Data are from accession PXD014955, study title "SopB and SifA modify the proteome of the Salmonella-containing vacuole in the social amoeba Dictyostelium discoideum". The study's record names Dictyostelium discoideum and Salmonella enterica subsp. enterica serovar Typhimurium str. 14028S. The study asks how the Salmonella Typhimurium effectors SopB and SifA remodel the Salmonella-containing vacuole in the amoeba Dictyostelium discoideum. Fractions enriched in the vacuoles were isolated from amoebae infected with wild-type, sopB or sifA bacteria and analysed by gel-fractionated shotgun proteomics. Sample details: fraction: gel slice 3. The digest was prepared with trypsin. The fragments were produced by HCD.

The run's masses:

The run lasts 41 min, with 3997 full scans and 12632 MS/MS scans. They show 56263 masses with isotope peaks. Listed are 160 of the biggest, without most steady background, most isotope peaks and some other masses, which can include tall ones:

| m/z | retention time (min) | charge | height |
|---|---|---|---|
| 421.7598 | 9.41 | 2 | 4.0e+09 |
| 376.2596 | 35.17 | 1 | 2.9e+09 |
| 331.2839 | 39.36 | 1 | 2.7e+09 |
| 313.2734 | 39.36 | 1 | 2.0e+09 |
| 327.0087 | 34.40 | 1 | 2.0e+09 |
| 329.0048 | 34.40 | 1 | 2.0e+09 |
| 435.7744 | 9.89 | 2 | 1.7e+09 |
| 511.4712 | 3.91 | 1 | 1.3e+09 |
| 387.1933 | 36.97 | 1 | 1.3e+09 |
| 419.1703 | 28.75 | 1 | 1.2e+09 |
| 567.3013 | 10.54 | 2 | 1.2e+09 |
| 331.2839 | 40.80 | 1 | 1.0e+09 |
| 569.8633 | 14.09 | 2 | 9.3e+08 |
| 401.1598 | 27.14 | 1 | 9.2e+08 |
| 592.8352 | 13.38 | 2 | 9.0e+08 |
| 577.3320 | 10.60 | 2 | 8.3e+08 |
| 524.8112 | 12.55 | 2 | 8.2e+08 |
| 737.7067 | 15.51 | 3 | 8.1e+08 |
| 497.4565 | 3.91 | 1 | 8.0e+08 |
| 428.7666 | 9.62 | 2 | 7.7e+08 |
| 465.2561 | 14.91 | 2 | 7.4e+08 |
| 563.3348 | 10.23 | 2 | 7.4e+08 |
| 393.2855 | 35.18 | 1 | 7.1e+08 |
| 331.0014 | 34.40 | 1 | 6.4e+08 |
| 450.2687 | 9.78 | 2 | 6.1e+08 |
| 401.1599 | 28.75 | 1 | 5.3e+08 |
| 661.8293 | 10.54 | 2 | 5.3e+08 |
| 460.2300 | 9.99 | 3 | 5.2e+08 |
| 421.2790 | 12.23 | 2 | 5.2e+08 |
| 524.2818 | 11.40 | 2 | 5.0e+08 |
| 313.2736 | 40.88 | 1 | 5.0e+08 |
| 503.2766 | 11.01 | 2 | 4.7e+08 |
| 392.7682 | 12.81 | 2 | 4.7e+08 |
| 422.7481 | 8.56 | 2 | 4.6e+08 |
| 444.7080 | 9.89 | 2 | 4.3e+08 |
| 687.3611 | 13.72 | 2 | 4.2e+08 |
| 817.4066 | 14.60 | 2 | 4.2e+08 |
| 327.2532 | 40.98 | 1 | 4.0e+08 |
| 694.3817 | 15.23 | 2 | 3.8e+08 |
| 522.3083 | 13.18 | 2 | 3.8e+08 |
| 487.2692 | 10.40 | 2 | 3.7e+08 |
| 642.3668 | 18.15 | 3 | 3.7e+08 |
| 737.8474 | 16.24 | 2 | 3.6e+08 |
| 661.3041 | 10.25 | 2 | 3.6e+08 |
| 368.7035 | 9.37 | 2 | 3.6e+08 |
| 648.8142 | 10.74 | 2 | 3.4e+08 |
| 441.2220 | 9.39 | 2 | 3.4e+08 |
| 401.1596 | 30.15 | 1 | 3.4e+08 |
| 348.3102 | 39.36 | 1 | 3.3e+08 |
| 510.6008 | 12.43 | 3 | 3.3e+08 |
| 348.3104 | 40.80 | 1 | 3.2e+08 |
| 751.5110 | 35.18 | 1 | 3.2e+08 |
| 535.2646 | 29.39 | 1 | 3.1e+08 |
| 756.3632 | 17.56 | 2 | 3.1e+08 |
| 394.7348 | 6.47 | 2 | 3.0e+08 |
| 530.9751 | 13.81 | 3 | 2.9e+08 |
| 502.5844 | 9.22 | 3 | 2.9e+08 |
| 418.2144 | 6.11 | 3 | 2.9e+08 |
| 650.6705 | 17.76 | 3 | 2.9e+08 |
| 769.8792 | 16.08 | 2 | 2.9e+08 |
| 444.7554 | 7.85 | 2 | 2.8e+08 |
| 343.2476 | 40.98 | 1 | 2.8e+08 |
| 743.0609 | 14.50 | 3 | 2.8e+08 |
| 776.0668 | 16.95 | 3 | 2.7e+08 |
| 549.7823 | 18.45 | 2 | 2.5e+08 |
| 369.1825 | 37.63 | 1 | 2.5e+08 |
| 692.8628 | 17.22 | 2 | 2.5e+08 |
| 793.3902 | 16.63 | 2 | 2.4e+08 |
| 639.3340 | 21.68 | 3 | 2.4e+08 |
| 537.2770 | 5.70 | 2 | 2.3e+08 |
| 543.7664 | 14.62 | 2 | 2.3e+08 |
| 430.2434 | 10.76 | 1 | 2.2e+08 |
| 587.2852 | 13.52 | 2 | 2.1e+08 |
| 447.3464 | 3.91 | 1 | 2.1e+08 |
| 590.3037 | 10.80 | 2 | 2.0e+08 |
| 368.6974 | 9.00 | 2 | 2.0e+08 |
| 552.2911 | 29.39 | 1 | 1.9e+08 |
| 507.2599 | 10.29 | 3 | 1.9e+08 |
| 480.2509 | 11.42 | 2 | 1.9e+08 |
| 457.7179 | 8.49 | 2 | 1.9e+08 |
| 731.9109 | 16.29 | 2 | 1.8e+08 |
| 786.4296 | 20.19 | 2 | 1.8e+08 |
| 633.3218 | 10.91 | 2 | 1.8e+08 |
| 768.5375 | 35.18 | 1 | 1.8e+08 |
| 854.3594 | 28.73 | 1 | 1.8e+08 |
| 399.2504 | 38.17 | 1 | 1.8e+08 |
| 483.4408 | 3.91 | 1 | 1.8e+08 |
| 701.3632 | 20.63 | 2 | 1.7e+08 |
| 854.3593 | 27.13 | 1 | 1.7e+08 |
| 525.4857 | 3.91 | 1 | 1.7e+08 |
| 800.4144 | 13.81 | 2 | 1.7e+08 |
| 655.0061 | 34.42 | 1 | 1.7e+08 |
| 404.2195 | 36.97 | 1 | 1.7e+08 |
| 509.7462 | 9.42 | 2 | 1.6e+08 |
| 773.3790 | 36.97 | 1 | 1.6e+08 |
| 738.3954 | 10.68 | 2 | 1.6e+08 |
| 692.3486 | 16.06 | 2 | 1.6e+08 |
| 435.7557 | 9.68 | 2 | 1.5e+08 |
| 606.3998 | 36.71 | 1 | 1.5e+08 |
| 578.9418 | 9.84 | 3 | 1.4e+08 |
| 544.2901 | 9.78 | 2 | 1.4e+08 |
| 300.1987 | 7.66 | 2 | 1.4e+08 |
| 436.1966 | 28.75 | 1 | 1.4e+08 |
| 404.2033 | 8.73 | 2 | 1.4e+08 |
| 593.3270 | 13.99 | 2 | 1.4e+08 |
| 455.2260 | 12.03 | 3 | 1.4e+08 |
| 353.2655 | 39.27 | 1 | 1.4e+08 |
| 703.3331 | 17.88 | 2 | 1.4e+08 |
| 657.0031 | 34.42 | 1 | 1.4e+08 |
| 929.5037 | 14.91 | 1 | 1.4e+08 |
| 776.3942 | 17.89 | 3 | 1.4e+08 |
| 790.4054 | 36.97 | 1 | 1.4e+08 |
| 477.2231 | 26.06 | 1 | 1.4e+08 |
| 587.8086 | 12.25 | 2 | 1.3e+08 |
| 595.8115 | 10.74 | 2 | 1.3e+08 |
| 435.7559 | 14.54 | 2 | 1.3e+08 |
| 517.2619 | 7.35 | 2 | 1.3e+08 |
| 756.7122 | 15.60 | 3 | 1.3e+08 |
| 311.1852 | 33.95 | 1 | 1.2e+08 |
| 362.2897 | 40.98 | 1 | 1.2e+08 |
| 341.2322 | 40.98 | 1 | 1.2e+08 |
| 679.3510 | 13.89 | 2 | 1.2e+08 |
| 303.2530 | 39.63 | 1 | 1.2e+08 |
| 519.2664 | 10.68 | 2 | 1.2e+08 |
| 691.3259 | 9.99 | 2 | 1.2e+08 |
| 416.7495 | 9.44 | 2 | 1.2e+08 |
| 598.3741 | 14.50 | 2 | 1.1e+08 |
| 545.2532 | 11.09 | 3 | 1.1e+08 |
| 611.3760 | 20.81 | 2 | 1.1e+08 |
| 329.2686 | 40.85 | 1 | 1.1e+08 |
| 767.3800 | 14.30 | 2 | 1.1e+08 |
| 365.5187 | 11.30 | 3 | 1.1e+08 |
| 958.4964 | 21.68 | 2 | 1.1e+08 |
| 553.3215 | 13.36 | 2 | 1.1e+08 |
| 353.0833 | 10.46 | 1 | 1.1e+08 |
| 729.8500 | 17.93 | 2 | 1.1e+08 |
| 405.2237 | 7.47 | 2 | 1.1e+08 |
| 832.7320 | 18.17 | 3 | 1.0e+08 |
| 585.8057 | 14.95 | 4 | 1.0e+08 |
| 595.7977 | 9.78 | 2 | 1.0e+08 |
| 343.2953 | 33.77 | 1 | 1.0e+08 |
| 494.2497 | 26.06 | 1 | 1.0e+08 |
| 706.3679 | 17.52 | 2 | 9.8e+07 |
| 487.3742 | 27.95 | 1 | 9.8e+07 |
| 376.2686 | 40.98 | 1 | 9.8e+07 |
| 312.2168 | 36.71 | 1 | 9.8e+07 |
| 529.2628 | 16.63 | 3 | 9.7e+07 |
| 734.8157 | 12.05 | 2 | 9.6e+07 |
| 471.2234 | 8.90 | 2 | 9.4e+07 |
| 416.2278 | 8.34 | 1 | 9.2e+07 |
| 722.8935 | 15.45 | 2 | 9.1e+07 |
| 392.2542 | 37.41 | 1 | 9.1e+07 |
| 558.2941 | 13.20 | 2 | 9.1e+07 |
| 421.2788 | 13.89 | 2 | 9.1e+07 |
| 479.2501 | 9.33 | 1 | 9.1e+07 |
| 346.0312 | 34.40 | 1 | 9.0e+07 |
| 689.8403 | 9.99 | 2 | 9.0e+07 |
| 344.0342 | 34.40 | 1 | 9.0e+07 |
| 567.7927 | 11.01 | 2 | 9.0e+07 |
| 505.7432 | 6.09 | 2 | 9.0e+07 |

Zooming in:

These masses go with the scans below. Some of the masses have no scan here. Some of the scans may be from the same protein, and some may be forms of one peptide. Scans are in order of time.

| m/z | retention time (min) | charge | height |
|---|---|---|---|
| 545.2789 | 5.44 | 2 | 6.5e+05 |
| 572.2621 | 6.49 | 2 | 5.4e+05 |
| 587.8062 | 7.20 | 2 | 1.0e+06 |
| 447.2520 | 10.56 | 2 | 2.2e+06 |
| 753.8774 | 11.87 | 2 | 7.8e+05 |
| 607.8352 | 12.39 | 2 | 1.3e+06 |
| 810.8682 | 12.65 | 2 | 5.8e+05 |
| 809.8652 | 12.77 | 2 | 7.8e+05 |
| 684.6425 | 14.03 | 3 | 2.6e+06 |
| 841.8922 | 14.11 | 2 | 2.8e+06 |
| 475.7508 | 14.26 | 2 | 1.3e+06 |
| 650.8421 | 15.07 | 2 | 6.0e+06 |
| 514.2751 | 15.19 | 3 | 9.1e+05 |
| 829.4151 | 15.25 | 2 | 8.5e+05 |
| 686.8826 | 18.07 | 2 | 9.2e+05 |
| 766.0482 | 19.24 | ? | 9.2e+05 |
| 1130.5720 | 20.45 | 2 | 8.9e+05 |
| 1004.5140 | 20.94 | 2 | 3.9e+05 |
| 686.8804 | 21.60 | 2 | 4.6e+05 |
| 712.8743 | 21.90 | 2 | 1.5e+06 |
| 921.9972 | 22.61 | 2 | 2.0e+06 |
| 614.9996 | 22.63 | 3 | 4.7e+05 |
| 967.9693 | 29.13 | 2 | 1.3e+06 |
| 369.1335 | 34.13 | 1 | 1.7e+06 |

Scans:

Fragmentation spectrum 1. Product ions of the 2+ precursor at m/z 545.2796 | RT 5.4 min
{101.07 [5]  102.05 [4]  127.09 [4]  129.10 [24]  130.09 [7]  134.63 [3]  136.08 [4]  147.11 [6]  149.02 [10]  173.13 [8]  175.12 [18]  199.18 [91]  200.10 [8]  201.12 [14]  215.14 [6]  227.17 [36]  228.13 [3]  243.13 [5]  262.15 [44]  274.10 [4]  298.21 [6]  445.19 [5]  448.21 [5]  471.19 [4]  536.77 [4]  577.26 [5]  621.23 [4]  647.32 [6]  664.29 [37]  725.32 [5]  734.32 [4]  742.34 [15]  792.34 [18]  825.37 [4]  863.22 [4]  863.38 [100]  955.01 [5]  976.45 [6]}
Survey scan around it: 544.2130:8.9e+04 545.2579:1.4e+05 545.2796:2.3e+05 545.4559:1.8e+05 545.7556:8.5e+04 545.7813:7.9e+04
Matched peaks:
175.12 y1 +R
262.15 y2 +S
448.21 y4 +AD
577.26 y5 +E
664.29 y6 +S
792.34 y7 +Q
863.38 y8 +A
227.17 b2 +II
298.21 b3 +A
199.18 a2
200.10 internal-AQ
274.10 internal-ADS
101.07 Q immonium
102.05 E immonium
Likeliest peptide: IIAQSEADSR
Certainty: very strong
From: Calponin-homology (CH) domain-containing protein (DDB_G0283441, Q54R15)

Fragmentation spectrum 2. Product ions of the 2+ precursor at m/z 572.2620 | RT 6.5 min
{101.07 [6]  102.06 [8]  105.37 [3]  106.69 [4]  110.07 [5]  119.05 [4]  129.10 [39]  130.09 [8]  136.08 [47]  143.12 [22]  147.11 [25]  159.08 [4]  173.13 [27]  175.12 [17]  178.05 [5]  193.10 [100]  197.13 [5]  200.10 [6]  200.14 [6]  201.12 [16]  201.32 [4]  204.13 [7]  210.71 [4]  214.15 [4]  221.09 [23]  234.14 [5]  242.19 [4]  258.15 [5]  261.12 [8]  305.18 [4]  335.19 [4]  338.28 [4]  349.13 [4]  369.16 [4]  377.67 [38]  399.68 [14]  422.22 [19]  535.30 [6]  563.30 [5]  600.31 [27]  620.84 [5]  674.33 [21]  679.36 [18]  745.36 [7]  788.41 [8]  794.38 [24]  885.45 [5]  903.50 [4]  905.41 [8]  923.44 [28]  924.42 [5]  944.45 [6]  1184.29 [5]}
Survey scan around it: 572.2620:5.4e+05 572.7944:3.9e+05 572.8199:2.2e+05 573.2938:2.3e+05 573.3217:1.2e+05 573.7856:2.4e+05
Matched peaks:
147.11 y1 +K
234.14 y2 +S
335.19 y3 +T
422.22 y4 +S
535.30 y5 +I
679.36 y7 +GS
794.38 y8 +D
923.44 y9 +E
221.09 b2 +GY
129.10 y1-H2O
130.09 y1-NH3
905.41 y9-H2O
193.10 a2
173.13 internal-SI-CO
201.12 internal-SI
258.15 internal-GSI
102.06 E immonium
136.08 Y immonium
Likeliest peptide: GYEDGSISTSK
Certainty: very strong
From: WD40 repeat-containing protein (wdr7, Q86L37)

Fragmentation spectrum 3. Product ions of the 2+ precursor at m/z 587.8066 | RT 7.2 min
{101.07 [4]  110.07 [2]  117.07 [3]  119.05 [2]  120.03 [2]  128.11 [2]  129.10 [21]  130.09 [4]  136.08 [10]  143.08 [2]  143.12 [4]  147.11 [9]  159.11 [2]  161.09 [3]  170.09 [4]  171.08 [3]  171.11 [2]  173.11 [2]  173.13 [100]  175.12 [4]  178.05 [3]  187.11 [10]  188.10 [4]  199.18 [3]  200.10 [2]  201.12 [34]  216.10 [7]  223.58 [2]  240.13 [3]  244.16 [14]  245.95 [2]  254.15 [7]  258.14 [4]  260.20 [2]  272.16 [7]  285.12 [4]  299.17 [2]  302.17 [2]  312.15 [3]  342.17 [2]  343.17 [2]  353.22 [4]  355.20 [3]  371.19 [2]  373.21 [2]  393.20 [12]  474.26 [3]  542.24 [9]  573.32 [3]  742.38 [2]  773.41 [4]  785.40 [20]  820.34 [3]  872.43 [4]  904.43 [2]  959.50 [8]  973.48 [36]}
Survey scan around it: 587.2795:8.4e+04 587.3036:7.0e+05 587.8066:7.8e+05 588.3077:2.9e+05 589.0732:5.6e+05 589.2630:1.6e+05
Matched peaks: nothing assigned
Likeliest peptide: unidentified

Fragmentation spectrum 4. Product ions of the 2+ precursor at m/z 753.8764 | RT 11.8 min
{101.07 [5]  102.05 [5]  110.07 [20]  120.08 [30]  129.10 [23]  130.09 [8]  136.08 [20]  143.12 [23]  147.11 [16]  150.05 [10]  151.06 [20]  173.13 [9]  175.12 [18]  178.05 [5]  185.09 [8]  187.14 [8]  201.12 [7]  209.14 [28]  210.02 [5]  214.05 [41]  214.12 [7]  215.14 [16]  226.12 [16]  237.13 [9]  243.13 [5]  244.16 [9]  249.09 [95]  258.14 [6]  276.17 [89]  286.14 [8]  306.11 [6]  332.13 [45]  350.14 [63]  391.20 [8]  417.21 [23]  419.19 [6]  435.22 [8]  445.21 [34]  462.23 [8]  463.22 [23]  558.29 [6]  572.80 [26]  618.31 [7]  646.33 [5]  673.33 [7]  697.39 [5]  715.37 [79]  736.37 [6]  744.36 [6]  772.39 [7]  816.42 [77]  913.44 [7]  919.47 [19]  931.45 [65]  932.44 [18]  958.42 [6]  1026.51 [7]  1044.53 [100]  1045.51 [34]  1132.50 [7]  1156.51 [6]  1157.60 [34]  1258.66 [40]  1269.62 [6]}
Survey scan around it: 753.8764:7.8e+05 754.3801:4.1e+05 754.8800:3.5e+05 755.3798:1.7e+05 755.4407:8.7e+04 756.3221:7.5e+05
Matched peaks:
175.12 y1 +R
276.17 y2 +T
391.20 y3 +D
462.23 y4 +A
618.31 y6 +GV
715.37 y7 +P
816.42 y8 +T
931.45 y9 +D
1044.53 y10 +L
1157.60 y11 +I
1258.66 y12 +T
249.09 b2 +TM[Oxidation]
350.14 b3 +T
463.22 b4 +I
1045.51 b10
913.44 y9-H2O
1026.51 y10-H2O
185.09 b2-CH4SO
286.14 b3-CH4SO
332.13 b3-H2O
445.21 b4-H2O
558.29 b5-H2O
435.22 a4
187.14 internal-TI-CO
215.14 internal-TI
Likeliest peptide: TM[Oxidation]TILDTPGVADTR
Certainty: very strong
From: AAA ATPase domain-containing protein (DD8-14, Q58A41)

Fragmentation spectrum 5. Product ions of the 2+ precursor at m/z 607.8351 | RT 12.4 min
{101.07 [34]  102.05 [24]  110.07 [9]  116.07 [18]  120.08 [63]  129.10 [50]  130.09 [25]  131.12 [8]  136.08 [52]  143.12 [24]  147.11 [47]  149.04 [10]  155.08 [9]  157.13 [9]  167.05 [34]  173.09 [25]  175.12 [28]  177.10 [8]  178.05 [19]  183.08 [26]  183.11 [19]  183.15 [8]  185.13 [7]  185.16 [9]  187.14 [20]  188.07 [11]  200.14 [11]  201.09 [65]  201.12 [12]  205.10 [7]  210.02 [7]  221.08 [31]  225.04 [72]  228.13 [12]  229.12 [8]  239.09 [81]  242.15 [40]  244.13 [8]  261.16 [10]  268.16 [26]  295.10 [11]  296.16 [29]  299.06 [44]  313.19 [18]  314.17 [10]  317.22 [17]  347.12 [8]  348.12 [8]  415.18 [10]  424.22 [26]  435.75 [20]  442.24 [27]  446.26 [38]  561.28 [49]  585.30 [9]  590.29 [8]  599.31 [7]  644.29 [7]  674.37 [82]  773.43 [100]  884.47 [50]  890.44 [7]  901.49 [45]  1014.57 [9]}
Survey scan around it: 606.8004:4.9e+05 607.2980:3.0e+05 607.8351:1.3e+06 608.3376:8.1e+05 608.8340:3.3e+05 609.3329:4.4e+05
Matched peaks:
147.11 y1 +K
317.22 y3 +GI
446.26 y4 +E
561.28 y5 +D
674.37 y6 +I
773.43 y7 +V
901.49 y8 +Q
1014.57 y9 +I
201.09 b2 +EA
314.17 b3 +I
129.10 y1-H2O
130.09 y1-NH3
884.47 y8-NH3
442.24 y8-H2O++
183.08 b2-H2O
296.16 b3-H2O
424.22 b4-H2O
102.05 a1
173.09 a2
599.31 precursor-NH3++
157.13 internal-AI-CO
185.13 internal-AI
200.14 internal-QV-CO
201.12 internal-ID-CO
228.13 internal-QV
229.12 internal-ID
242.15 internal-IQ
313.19 internal-AIQ
415.18 internal-IDEG
101.07 Q immonium
Likeliest peptide: EAIQVIDEGIK
Certainty: very strong
From: AAA ATPase domain-containing protein (DD8-14, Q58A41)

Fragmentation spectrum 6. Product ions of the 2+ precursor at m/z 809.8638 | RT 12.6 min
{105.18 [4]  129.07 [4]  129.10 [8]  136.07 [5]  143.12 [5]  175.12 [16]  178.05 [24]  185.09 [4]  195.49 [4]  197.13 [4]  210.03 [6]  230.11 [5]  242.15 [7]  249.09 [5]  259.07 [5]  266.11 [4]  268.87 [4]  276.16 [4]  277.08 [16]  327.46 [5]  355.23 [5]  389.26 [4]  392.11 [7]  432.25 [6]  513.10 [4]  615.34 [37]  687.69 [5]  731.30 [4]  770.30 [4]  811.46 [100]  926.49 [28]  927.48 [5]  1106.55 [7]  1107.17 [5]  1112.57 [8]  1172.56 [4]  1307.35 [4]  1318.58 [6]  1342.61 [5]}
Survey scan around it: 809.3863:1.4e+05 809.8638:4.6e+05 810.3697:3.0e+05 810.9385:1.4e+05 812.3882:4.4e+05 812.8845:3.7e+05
Matched peaks:
175.12 y1 +R
276.16 y2 +T
615.34 y5 +PEI
811.46 y7 +PV
926.49 y8 +D
277.08 b2 +M[Oxidation]E
392.11 b3 +D
259.07 b2-H2O
249.09 a2
197.13 internal-PV
Likeliest peptide: M[Oxidation]EDDSVDPVPEITR
Certainty: very strong
From: Cell division cycle protein 48 (cdcD, P90532)

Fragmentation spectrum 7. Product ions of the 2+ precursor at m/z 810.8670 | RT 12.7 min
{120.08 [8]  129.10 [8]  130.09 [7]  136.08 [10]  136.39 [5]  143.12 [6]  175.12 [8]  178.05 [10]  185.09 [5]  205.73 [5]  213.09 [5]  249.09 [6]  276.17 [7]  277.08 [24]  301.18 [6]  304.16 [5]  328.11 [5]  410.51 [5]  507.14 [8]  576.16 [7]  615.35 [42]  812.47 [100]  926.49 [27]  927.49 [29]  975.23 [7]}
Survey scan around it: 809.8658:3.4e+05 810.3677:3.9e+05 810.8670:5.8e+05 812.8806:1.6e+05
Matched peaks:
175.12 y1 +R
276.17 y2 +T
615.35 y5 +PEI
926.49 y8 +DPV
277.08 b2 +M[Oxidation]E
507.14 b4 +DD
213.09 b2-CH4SO
576.16 b5-H2O
249.09 a2
927.49 y8 isotope
Likeliest peptide: M[Oxidation]EDDSVDPVPEITR selected as M+2
Certainty: strong
From: Cell division cycle protein 48 (cdcD, P90532)

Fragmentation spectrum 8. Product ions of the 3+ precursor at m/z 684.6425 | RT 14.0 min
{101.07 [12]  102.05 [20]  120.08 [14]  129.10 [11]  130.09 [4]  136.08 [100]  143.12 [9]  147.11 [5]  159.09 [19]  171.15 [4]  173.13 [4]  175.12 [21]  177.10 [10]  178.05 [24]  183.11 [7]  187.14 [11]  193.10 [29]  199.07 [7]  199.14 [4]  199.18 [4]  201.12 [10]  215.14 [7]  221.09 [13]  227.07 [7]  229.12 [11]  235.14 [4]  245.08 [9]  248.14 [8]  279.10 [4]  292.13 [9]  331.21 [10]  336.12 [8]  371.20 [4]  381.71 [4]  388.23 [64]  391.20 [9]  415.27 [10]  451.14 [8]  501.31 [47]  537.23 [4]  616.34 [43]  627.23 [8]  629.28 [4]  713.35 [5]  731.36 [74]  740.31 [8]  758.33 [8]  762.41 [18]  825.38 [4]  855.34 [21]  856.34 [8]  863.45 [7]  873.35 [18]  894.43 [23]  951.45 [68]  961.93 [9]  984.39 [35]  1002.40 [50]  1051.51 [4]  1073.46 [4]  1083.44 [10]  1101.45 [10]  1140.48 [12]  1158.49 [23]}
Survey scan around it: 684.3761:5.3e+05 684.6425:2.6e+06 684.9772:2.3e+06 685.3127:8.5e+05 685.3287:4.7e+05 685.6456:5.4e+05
Matched peaks:
175.12 y1 +R
331.21 y3 +GV
388.23 y4 +G
501.31 y5 +I
616.34 y6 +D
731.36 y7 +D
894.43 y8 +Y
951.45 y9 +G
961.93 y17++
245.08 b2 +ED
758.33 b6
873.35 b7 +D
1002.40 b8 +E
1158.49 b10 +VG
371.20 y4-NH3
713.35 y7-H2O
227.07 b2-H2O
627.23 b5-H2O
740.31 b6-H2O
855.34 b7-H2O
856.34 b7-NH3
984.39 b8-H2O
1083.44 b9-H2O
1140.48 b10-H2O
102.05 a1
193.10 internal-GY-CO
201.12 internal-LD-CO
221.09 internal-GY
229.12 internal-LD
279.10 internal-YD
336.12 internal-GYD
451.14 internal-GYDD
136.08 Y immonium
Likeliest peptide: EDEDRLDEVGYDDIGGVR
Certainty: very strong
From: Cell division cycle protein 48 (cdcD, P90532)

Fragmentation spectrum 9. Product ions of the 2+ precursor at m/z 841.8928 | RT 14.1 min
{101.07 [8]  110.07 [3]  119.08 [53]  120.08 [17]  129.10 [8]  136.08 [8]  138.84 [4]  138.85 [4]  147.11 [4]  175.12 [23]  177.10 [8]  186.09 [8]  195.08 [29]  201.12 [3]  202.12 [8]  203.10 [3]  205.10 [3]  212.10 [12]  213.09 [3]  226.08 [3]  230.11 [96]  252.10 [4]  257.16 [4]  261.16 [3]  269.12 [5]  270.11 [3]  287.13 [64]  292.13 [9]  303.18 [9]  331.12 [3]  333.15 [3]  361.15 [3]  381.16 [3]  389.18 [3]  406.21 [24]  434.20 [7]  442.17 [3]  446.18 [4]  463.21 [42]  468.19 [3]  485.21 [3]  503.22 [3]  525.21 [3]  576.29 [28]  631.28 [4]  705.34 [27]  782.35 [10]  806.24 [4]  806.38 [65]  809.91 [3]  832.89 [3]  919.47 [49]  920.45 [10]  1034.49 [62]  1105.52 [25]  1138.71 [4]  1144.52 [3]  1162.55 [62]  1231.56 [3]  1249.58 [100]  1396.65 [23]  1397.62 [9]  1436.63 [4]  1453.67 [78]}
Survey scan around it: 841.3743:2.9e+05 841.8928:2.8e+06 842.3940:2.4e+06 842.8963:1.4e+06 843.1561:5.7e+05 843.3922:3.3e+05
Matched peaks:
175.12 y1 +R
303.18 y2 +Q
463.21 y3 +C[Carbamidomethyl]
576.29 y4 +I
705.34 y5 +E
806.38 y6 +T
919.47 y7 +L
1034.49 y8 +D
1105.52 y9 +A
1162.55 y10 +G
1249.58 y11 +S
1396.65 y12 +F
1453.67 y13 +G
230.11 b2 +TQ
287.13 b3 +G
434.20 b4 +F
446.18 y3-NH3
212.10 b2-H2O
213.09 b2-NH3
269.12 b3-H2O
270.11 b3-NH3
503.22 b5-H2O
631.28 b7-H2O
202.12 a2
406.21 a4
832.89 precursor-H2O++
177.10 internal-GF-CO
186.09 internal-QG
205.10 internal-GF
292.13 internal-GFS
331.12 internal-SGAD
333.15 internal-QGF
101.07 Q immonium
120.08 F immonium
Likeliest peptide: TQGFSGADLTEIC[Carbamidomethyl]QR
Certainty: very strong
From: Cell division cycle protein 48 (cdcD, P90532)

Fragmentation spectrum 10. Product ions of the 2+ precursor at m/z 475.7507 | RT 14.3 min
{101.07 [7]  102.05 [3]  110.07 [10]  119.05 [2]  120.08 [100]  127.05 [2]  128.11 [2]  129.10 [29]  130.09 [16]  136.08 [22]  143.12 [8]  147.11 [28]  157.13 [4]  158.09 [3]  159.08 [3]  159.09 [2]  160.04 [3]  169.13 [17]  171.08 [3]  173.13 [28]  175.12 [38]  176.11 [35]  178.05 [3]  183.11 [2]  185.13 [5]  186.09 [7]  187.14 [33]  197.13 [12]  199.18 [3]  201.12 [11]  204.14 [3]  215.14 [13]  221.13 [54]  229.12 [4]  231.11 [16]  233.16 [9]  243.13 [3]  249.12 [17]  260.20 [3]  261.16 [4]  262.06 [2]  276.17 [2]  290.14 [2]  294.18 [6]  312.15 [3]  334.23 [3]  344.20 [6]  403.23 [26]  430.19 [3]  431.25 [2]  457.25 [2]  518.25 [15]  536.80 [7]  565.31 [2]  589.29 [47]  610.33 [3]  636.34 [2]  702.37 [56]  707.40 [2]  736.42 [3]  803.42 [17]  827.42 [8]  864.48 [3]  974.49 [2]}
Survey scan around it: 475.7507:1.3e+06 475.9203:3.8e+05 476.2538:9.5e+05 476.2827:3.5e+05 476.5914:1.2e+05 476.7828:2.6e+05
Matched peaks:
175.12 y1 +R
290.14 y2 +D
403.23 y3 +L
518.25 y4 +D
589.29 y5 +A
702.37 y6 +I
803.42 y7 +T
249.12 b2 +FT
158.09 y1-NH3
231.11 b2-H2O
344.20 b3-H2O
221.13 a2
157.13 internal-IA-CO
185.13 internal-IA
187.14 internal-TI-CO
197.13 internal-TI-H2O
201.12 internal-DL-CO
215.14 internal-TI
229.12 internal-DL
120.08 F immonium
Likeliest peptide: FTIADLDR
Certainty: very strong
From: Calponin-homology (CH) domain-containing protein (DDB_G0283441, Q54R15)

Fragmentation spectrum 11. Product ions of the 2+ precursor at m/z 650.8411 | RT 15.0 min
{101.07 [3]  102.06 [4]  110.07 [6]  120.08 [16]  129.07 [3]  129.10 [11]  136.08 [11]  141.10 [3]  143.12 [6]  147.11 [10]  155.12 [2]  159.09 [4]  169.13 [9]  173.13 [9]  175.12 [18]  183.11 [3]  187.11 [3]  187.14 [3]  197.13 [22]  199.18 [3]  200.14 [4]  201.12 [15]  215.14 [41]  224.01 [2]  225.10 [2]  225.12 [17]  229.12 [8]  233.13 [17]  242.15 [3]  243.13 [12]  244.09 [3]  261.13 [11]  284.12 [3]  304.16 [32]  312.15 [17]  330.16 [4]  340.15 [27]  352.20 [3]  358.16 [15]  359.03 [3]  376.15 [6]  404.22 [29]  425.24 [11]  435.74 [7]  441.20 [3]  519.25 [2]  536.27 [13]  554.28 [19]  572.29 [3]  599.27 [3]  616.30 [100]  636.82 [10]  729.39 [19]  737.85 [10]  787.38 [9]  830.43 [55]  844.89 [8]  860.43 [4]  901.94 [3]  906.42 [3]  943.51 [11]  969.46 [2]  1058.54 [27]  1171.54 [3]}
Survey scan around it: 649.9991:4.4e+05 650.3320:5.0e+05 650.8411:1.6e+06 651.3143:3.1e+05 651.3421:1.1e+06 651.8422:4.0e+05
Matched peaks:
175.12 y1 +R
404.22 y4 +ATG
519.25 y5 +D
616.30 y6 +P
729.39 y7 +I
830.43 y8 +T
943.51 y9 +I
1058.54 y10 +D
243.13 b2 +EI
358.16 b3 +D
572.29 b5 +IT
599.27 y6-NH3
225.12 b2-H2O
340.15 b3-H2O
554.28 b5-H2O
102.06 a1
215.14 a2
330.16 a3
201.12 internal-ID-CO
229.12 internal-ID
284.12 internal-PDA
Likeliest peptide: EIDITIPDATGR
Certainty: very strong
From: Cell division cycle protein 48 (cdcD, P90532)

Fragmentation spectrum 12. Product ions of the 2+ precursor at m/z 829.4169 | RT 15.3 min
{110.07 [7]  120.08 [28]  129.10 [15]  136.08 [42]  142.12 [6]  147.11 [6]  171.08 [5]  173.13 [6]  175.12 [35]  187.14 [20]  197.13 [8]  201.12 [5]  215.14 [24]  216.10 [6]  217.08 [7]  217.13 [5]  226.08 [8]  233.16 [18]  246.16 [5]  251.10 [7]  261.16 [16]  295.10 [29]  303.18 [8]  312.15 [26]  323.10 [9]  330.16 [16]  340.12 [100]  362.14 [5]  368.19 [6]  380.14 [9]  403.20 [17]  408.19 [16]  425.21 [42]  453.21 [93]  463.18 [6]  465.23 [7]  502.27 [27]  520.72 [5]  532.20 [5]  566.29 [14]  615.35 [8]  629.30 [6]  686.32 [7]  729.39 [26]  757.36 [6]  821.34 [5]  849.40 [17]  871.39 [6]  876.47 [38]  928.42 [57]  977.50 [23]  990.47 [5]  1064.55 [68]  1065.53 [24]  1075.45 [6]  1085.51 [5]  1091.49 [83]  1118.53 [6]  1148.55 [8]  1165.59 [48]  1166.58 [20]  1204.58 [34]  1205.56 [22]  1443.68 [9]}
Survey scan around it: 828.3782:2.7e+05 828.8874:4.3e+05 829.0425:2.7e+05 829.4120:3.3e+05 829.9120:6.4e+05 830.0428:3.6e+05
Matched peaks:
175.12 y1 +R
403.20 y3 +NN
502.27 y4 +V
615.35 y5 +I
729.39 y6 +N
876.47 y7 +F
1064.55 y9 +ST
1165.59 y10 +T
1443.68 y12 +DY
215.14 b2 +LT
330.16 b3 +D
197.13 b2-H2O
312.15 b3-H2O
187.14 a2
380.14 internal-TDY
120.08 F immonium
136.08 Y immonium
Likeliest peptide: LTDYTSTFNIVNNR
Certainty: strong
From: EGF-like domain-containing protein (DDB_G0279485, Q54WR3)

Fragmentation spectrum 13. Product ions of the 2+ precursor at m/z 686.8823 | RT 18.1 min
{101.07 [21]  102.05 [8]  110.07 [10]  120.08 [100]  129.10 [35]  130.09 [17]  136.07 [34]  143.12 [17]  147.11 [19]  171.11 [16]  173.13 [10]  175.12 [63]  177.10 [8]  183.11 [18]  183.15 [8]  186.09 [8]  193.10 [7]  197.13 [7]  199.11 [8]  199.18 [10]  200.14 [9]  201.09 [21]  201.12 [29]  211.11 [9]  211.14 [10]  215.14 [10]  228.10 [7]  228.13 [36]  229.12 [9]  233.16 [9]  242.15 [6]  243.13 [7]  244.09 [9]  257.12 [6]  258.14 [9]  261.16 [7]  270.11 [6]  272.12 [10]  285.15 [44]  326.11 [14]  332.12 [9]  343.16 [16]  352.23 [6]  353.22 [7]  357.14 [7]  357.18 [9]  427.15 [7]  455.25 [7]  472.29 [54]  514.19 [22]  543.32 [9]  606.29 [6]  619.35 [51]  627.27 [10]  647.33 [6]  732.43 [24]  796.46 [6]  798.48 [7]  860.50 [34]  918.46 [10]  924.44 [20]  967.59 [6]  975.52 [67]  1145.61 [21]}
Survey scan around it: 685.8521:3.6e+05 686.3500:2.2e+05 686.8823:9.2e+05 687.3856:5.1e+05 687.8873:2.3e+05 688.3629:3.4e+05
Matched peaks:
175.12 y1 +R
472.29 y4 +PTV
619.35 y5 +F
732.43 y6 +L
860.50 y7 +Q
975.52 y8 +D
1145.61 y10 +GI
228.13 b2 +LN
285.15 b3 +G
455.25 y4-NH3
211.11 b2-NH3
200.14 a2
143.12 internal-GI-CO
171.11 internal-GI
173.13 internal-TV-CO
183.11 internal-TV-H2O
199.11 internal-PT
201.12 internal-TV
229.12 internal-ID
233.16 internal-LF-CO
242.15 internal-QL
244.09 internal-DQ
261.16 internal-LF
357.18 internal-IDQ
101.07 Q immonium
120.08 F immonium
Likeliest peptide: LNGIDQLFPTVR
Certainty: very strong
From: EGF-like domain-containing protein (DDB_G0279485, Q54WR3)

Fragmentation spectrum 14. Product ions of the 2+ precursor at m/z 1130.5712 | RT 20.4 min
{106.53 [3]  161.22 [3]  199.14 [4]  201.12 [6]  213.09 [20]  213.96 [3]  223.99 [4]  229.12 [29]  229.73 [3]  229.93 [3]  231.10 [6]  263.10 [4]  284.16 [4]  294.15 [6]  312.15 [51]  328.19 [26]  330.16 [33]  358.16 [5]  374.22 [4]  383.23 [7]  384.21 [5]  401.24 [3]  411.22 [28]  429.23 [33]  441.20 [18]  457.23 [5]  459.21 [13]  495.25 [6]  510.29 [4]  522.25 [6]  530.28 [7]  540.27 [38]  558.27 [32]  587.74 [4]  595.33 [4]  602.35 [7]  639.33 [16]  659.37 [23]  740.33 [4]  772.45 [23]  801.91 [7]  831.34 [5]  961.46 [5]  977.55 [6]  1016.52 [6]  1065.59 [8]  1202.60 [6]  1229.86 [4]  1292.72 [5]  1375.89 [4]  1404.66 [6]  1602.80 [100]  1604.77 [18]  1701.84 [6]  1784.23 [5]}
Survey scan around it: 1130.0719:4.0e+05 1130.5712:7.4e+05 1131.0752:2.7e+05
Matched peaks:
602.35 y6
659.37 y7 +G
772.45 y8 +I
1016.52 y10 +ED
1202.60 y11 +W
1602.80 y15
801.91 y15++
1701.84 y16 +V
231.10 b2 +ET
330.16 b3 +V
429.23 b4 +V
558.27 b5 +E
213.09 b2-H2O
312.15 b3-H2O
411.22 b4-H2O
540.27 b5-H2O
639.33 b6-H2O
401.24 a4
530.28 a5
199.14 internal-VV
201.12 internal-TV
229.12 internal-VE
328.19 internal-VVE
358.16 internal-EDI
Likeliest peptide: ETVVEVPTTTWEDIGGLEGVK selected as M+1
Certainty: very strong
From: Cell division cycle protein 48 (cdcD, P90532)

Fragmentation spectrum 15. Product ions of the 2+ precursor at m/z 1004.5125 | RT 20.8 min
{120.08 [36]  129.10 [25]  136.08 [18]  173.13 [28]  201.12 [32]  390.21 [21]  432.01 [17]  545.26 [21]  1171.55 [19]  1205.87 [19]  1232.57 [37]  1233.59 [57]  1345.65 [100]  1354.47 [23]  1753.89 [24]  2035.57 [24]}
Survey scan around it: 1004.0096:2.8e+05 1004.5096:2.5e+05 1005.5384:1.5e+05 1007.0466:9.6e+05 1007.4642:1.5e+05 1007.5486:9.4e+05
Matched peaks: nothing assigned
Likeliest peptide: no peptide assigned

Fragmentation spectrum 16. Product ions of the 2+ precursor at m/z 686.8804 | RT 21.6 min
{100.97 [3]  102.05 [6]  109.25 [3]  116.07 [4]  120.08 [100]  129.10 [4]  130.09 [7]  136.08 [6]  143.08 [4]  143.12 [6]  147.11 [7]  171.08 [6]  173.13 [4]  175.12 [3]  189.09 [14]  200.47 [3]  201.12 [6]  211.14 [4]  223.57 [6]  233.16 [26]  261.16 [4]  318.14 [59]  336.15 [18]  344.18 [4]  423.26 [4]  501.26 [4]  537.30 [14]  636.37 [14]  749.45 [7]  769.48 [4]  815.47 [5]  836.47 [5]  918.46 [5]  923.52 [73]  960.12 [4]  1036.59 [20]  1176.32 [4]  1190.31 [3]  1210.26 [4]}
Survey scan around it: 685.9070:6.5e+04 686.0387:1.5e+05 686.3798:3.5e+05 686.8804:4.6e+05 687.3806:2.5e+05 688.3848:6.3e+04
Matched peaks:
147.11 y1 +K
423.26 y3 +YL
537.30 y4 +N
636.37 y5 +V
749.45 y6 +L
836.47 y7 +S
923.52 y8 +S
1036.59 y9 +I
189.09 b2 +ST
336.15 b3 +F
129.10 y1-H2O
130.09 y1-NH3
171.08 b2-H2O
318.14 b3-H2O
173.13 internal-IS-CO
201.12 internal-IS
233.16 internal-FI-CO
261.16 internal-FI
120.08 F immonium
136.08 Y immonium
Likeliest peptide: STFISSLVNYLK selected as M+1
Certainty: very strong
From: AAA ATPase domain-containing protein (DD8-14, Q58A41)

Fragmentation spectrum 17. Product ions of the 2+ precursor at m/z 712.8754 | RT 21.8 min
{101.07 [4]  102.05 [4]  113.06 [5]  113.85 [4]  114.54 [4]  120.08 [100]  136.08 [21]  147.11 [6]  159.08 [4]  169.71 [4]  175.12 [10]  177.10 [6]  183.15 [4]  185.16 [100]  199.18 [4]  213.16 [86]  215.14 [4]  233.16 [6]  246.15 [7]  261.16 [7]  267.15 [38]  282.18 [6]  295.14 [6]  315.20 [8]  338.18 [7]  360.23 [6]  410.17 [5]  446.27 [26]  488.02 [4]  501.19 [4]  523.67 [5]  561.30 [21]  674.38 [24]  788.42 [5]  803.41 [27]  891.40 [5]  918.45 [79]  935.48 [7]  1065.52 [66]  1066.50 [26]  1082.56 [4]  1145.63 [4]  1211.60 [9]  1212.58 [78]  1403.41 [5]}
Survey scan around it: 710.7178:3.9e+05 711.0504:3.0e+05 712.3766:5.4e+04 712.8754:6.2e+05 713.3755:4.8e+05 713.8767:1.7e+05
Matched peaks:
175.12 y1 +R
246.15 y2 +A
446.27 y4 +SI
561.30 y5 +D
674.38 y6 +L
803.41 y7 +E
918.45 y8 +D
1065.52 y9 +F
1212.58 y10 +F
213.16 b2 +VL
360.23 b3 +F
1066.50 b9
185.16 a2
233.16 internal-LF-CO
261.16 internal-LF
410.17 internal-FFD
102.05 E immonium
120.08 F immonium
Likeliest peptide: VLFFDELDSIAR
Certainty: very strong
From: Cell division cycle protein 48 (cdcD, P90532)

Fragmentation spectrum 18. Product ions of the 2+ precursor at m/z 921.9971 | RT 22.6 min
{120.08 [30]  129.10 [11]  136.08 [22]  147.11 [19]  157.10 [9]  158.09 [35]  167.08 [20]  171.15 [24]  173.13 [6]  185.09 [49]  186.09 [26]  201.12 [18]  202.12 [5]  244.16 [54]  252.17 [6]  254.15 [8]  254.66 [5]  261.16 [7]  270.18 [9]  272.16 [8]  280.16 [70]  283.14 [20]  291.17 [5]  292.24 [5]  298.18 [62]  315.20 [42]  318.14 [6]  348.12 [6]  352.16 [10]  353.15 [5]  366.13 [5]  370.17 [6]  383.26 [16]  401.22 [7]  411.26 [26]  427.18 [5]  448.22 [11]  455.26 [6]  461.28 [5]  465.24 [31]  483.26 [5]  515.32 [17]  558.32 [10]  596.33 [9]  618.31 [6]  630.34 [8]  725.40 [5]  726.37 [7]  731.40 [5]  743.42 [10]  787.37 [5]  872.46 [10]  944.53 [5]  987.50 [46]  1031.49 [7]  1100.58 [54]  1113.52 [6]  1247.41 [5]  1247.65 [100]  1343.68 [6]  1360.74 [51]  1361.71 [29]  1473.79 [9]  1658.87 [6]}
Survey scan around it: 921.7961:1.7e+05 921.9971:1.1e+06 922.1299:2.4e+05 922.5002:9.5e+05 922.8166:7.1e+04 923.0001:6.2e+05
Matched peaks:
147.11 y1 +K
244.16 y2 +P
315.20 y3 +A
515.32 y5 +SI
630.34 y6 +D
872.46 y8 +EI
987.50 y9 +D
1247.65 y11 +FI
1360.74 y12 +I
186.09 b2 +NA
283.14 b3 +P
370.17 b4 +S
483.26 b5 +I
596.33 b6 +I
1100.58 b10
129.10 y1-H2O
298.18 y3-NH3
411.26 y4-NH3
352.16 b4-H2O
353.15 b4-NH3
465.24 b5-H2O
725.40 b7-H2O
726.37 b7-NH3
158.09 a2
455.26 a5
157.10 internal-PS-CO
167.08 internal-PS-H2O
173.13 internal-SI-CO
185.09 internal-PS
201.12 internal-SI
254.15 internal-SIA-H2O
261.16 internal-IF
272.16 internal-SIA
461.28 internal-SIIF
558.32 internal-PSIIF
120.08 F immonium
Likeliest peptide: NAPSIIFIDEIDSIAPK
Certainty: very strong
From: Cell division cycle protein 48 (cdcD, P90532)

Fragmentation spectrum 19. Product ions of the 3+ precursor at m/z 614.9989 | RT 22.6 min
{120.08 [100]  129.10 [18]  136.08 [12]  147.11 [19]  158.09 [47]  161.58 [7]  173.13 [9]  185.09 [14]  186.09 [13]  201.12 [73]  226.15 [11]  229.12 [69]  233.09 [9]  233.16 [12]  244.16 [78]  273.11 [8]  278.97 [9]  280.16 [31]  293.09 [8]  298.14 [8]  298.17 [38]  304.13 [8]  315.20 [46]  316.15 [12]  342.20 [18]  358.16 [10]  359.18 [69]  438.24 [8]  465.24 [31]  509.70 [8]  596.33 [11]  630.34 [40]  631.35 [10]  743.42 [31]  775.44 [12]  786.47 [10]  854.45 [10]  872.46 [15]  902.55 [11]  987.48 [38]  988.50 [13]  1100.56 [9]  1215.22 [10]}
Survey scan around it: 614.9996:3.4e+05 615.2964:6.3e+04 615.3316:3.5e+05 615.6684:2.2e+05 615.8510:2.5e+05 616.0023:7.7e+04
Same neutral mass as scan 18, in a different charge state and at about the same time. Recurring here: that scan's b6, b10, y1, y2, y3, y6, y8 and y9.
Matched peaks:
147.11 y1 +K
244.16 y2 +P
315.20 y3 +A
630.34 y6 +DSI
872.46 y8 +EI
987.48 y9 +D
186.09 b2 +NA
596.33 b6
743.42 b7 +F
1100.56 b10 +IDE
129.10 y1-H2O
226.15 y2-H2O
298.17 y3-NH3
854.45 y8-H2O
465.24 b5-H2O
158.09 a2
173.13 internal-SI-CO
185.09 internal-PS
201.12 internal-SI
229.12 internal-ID
298.14 internal-IDS-H2O
316.15 internal-IDS
358.16 internal-IDE
120.08 F immonium
Likeliest peptide: NAPSIIFIDEIDSIAPK
Certainty: very strong
From: Cell division cycle protein 48 (cdcD, P90532)

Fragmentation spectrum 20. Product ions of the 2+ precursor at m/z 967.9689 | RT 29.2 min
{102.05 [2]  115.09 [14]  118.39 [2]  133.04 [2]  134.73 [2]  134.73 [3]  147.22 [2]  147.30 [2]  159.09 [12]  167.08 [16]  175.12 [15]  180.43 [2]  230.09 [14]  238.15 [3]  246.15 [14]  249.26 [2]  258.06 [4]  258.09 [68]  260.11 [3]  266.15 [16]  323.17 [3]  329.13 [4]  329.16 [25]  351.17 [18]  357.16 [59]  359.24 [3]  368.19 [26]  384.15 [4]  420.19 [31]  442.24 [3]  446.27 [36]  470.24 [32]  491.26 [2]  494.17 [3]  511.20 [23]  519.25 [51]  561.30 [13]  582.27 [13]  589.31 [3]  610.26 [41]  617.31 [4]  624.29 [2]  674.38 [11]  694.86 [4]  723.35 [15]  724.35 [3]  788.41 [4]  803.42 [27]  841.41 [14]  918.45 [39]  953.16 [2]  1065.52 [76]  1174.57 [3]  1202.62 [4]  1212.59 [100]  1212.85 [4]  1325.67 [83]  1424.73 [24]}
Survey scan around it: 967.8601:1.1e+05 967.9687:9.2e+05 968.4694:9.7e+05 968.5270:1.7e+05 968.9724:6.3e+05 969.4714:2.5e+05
Relative to scan 17, the neutral mass is about 510.19 Da heavier. Recurring here: scan 17's y2, y4, y5, y6, y7, y8, y9 and y10. Shifted by that mass: scan 17's b2 to 723.35 (b7 here).
Matched peaks:
175.12 y1 +R
246.15 y2 +A
359.24 y3 +I
446.27 y4 +S
561.30 y5 +D
674.38 y6 +L
803.42 y7 +E
918.45 y8 +D
1065.52 y9 +F
1212.59 y10 +F
1325.67 y11 +L
1424.73 y12 +V
841.41 y14++ +PC[Carbamidomethyl]
351.17 b4
511.20 b5 +C[Carbamidomethyl]
610.26 b6 +V
723.35 b7 +L
494.17 b5-NH3
323.17 a4
582.27 a6
230.09 internal-PC[Carbamidomethyl]-CO
258.09 internal-PC[Carbamidomethyl]
260.11 internal-C[Carbamidomethyl]V
329.13 internal-APC[Carbamidomethyl]
357.16 internal-PC[Carbamidomethyl]V
470.24 internal-PC[Carbamidomethyl]VL
617.31 internal-PC[Carbamidomethyl]VLF
133.04 C(cam) immonium
Likeliest peptide: [Gln->pyro-Glu]-QAAPC[Carbamidomethyl]VLFFDELDSIAR
Certainty: very strong
From: Cell division cycle protein 48 (cdcD, P90532)

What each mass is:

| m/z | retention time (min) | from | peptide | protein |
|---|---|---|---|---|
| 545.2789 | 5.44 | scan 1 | IIAQSEADSR | Calponin-homology (CH) domain-containing protein (Q54R15) |
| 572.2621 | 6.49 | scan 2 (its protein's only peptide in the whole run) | GYEDGSISTSK | wdr7 (rests on one peptide) |
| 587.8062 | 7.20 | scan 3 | no label | - |
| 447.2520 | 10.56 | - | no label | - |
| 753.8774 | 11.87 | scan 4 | TM[Oxidation]TILDTPGVADTR | DD8-14 |
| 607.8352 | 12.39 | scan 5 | EAIQVIDEGIK | DD8-14 |
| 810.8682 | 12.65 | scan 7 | M[Oxidation]EDDSVDPVPEITR selected as M+2 | cdcD |
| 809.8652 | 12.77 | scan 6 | M[Oxidation]EDDSVDPVPEITR | cdcD |
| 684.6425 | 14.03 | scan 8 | EDEDRLDEVGYDDIGGVR | cdcD |
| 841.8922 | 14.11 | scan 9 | TQGFSGADLTEIC[Carbamidomethyl]QR | cdcD |
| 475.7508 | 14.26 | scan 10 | FTIADLDR | Calponin-homology (CH) domain-containing protein (Q54R15) |
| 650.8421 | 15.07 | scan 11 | EIDITIPDATGR | cdcD |
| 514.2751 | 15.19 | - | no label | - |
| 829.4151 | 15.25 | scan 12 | LTDYTSTFNIVNNR | EGF-like domain-containing protein (Q54WR3) |
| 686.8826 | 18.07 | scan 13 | LNGIDQLFPTVR | EGF-like domain-containing protein (Q54WR3) |
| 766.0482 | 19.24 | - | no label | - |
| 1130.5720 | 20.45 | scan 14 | ETVVEVPTTTWEDIGGLEGVK selected as M+1 | cdcD |
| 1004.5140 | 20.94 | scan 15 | no label | - |
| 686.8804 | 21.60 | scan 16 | STFISSLVNYLK selected as M+1 | DD8-14 |
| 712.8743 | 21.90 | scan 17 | VLFFDELDSIAR | cdcD |
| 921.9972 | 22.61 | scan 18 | NAPSIIFIDEIDSIAPK | cdcD |
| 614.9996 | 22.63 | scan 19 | NAPSIIFIDEIDSIAPK | cdcD |
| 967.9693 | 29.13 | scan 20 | [Gln->pyro-Glu]-QAAPC[Carbamidomethyl]VLFFDELDSIAR | cdcD |
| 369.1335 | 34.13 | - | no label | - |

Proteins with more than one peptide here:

- Scans 1 and 10: 2 peptides of Calponin-homology (CH) domain-containing protein (DDB_G0283441, Q54R15). These scans cover residues 495-502 and 713-722 of its 971 residues.
- Scans 4, 5 and 16: 3 peptides of AAA ATPase domain-containing protein (DD8-14, Q58A41). These scans cover residues 91-102, 171-184 and 484-494 of its 663 residues.
- Scans 6, 7, 8, 9, 11, 14, 17, 18, 19 and 20: 8 peptides of Cell division cycle protein 48 (cdcD, P90532). These scans cover residues 191-208, 294-310, 364-375, 464-484, 566-582, 677-691 and 719-732 of its 793 residues.
- Scans 12 and 13: 2 peptides of EGF-like domain-containing protein (DDB_G0279485, Q54WR3). These scans cover residues 26-39 and 158-169 of its 1378 residues.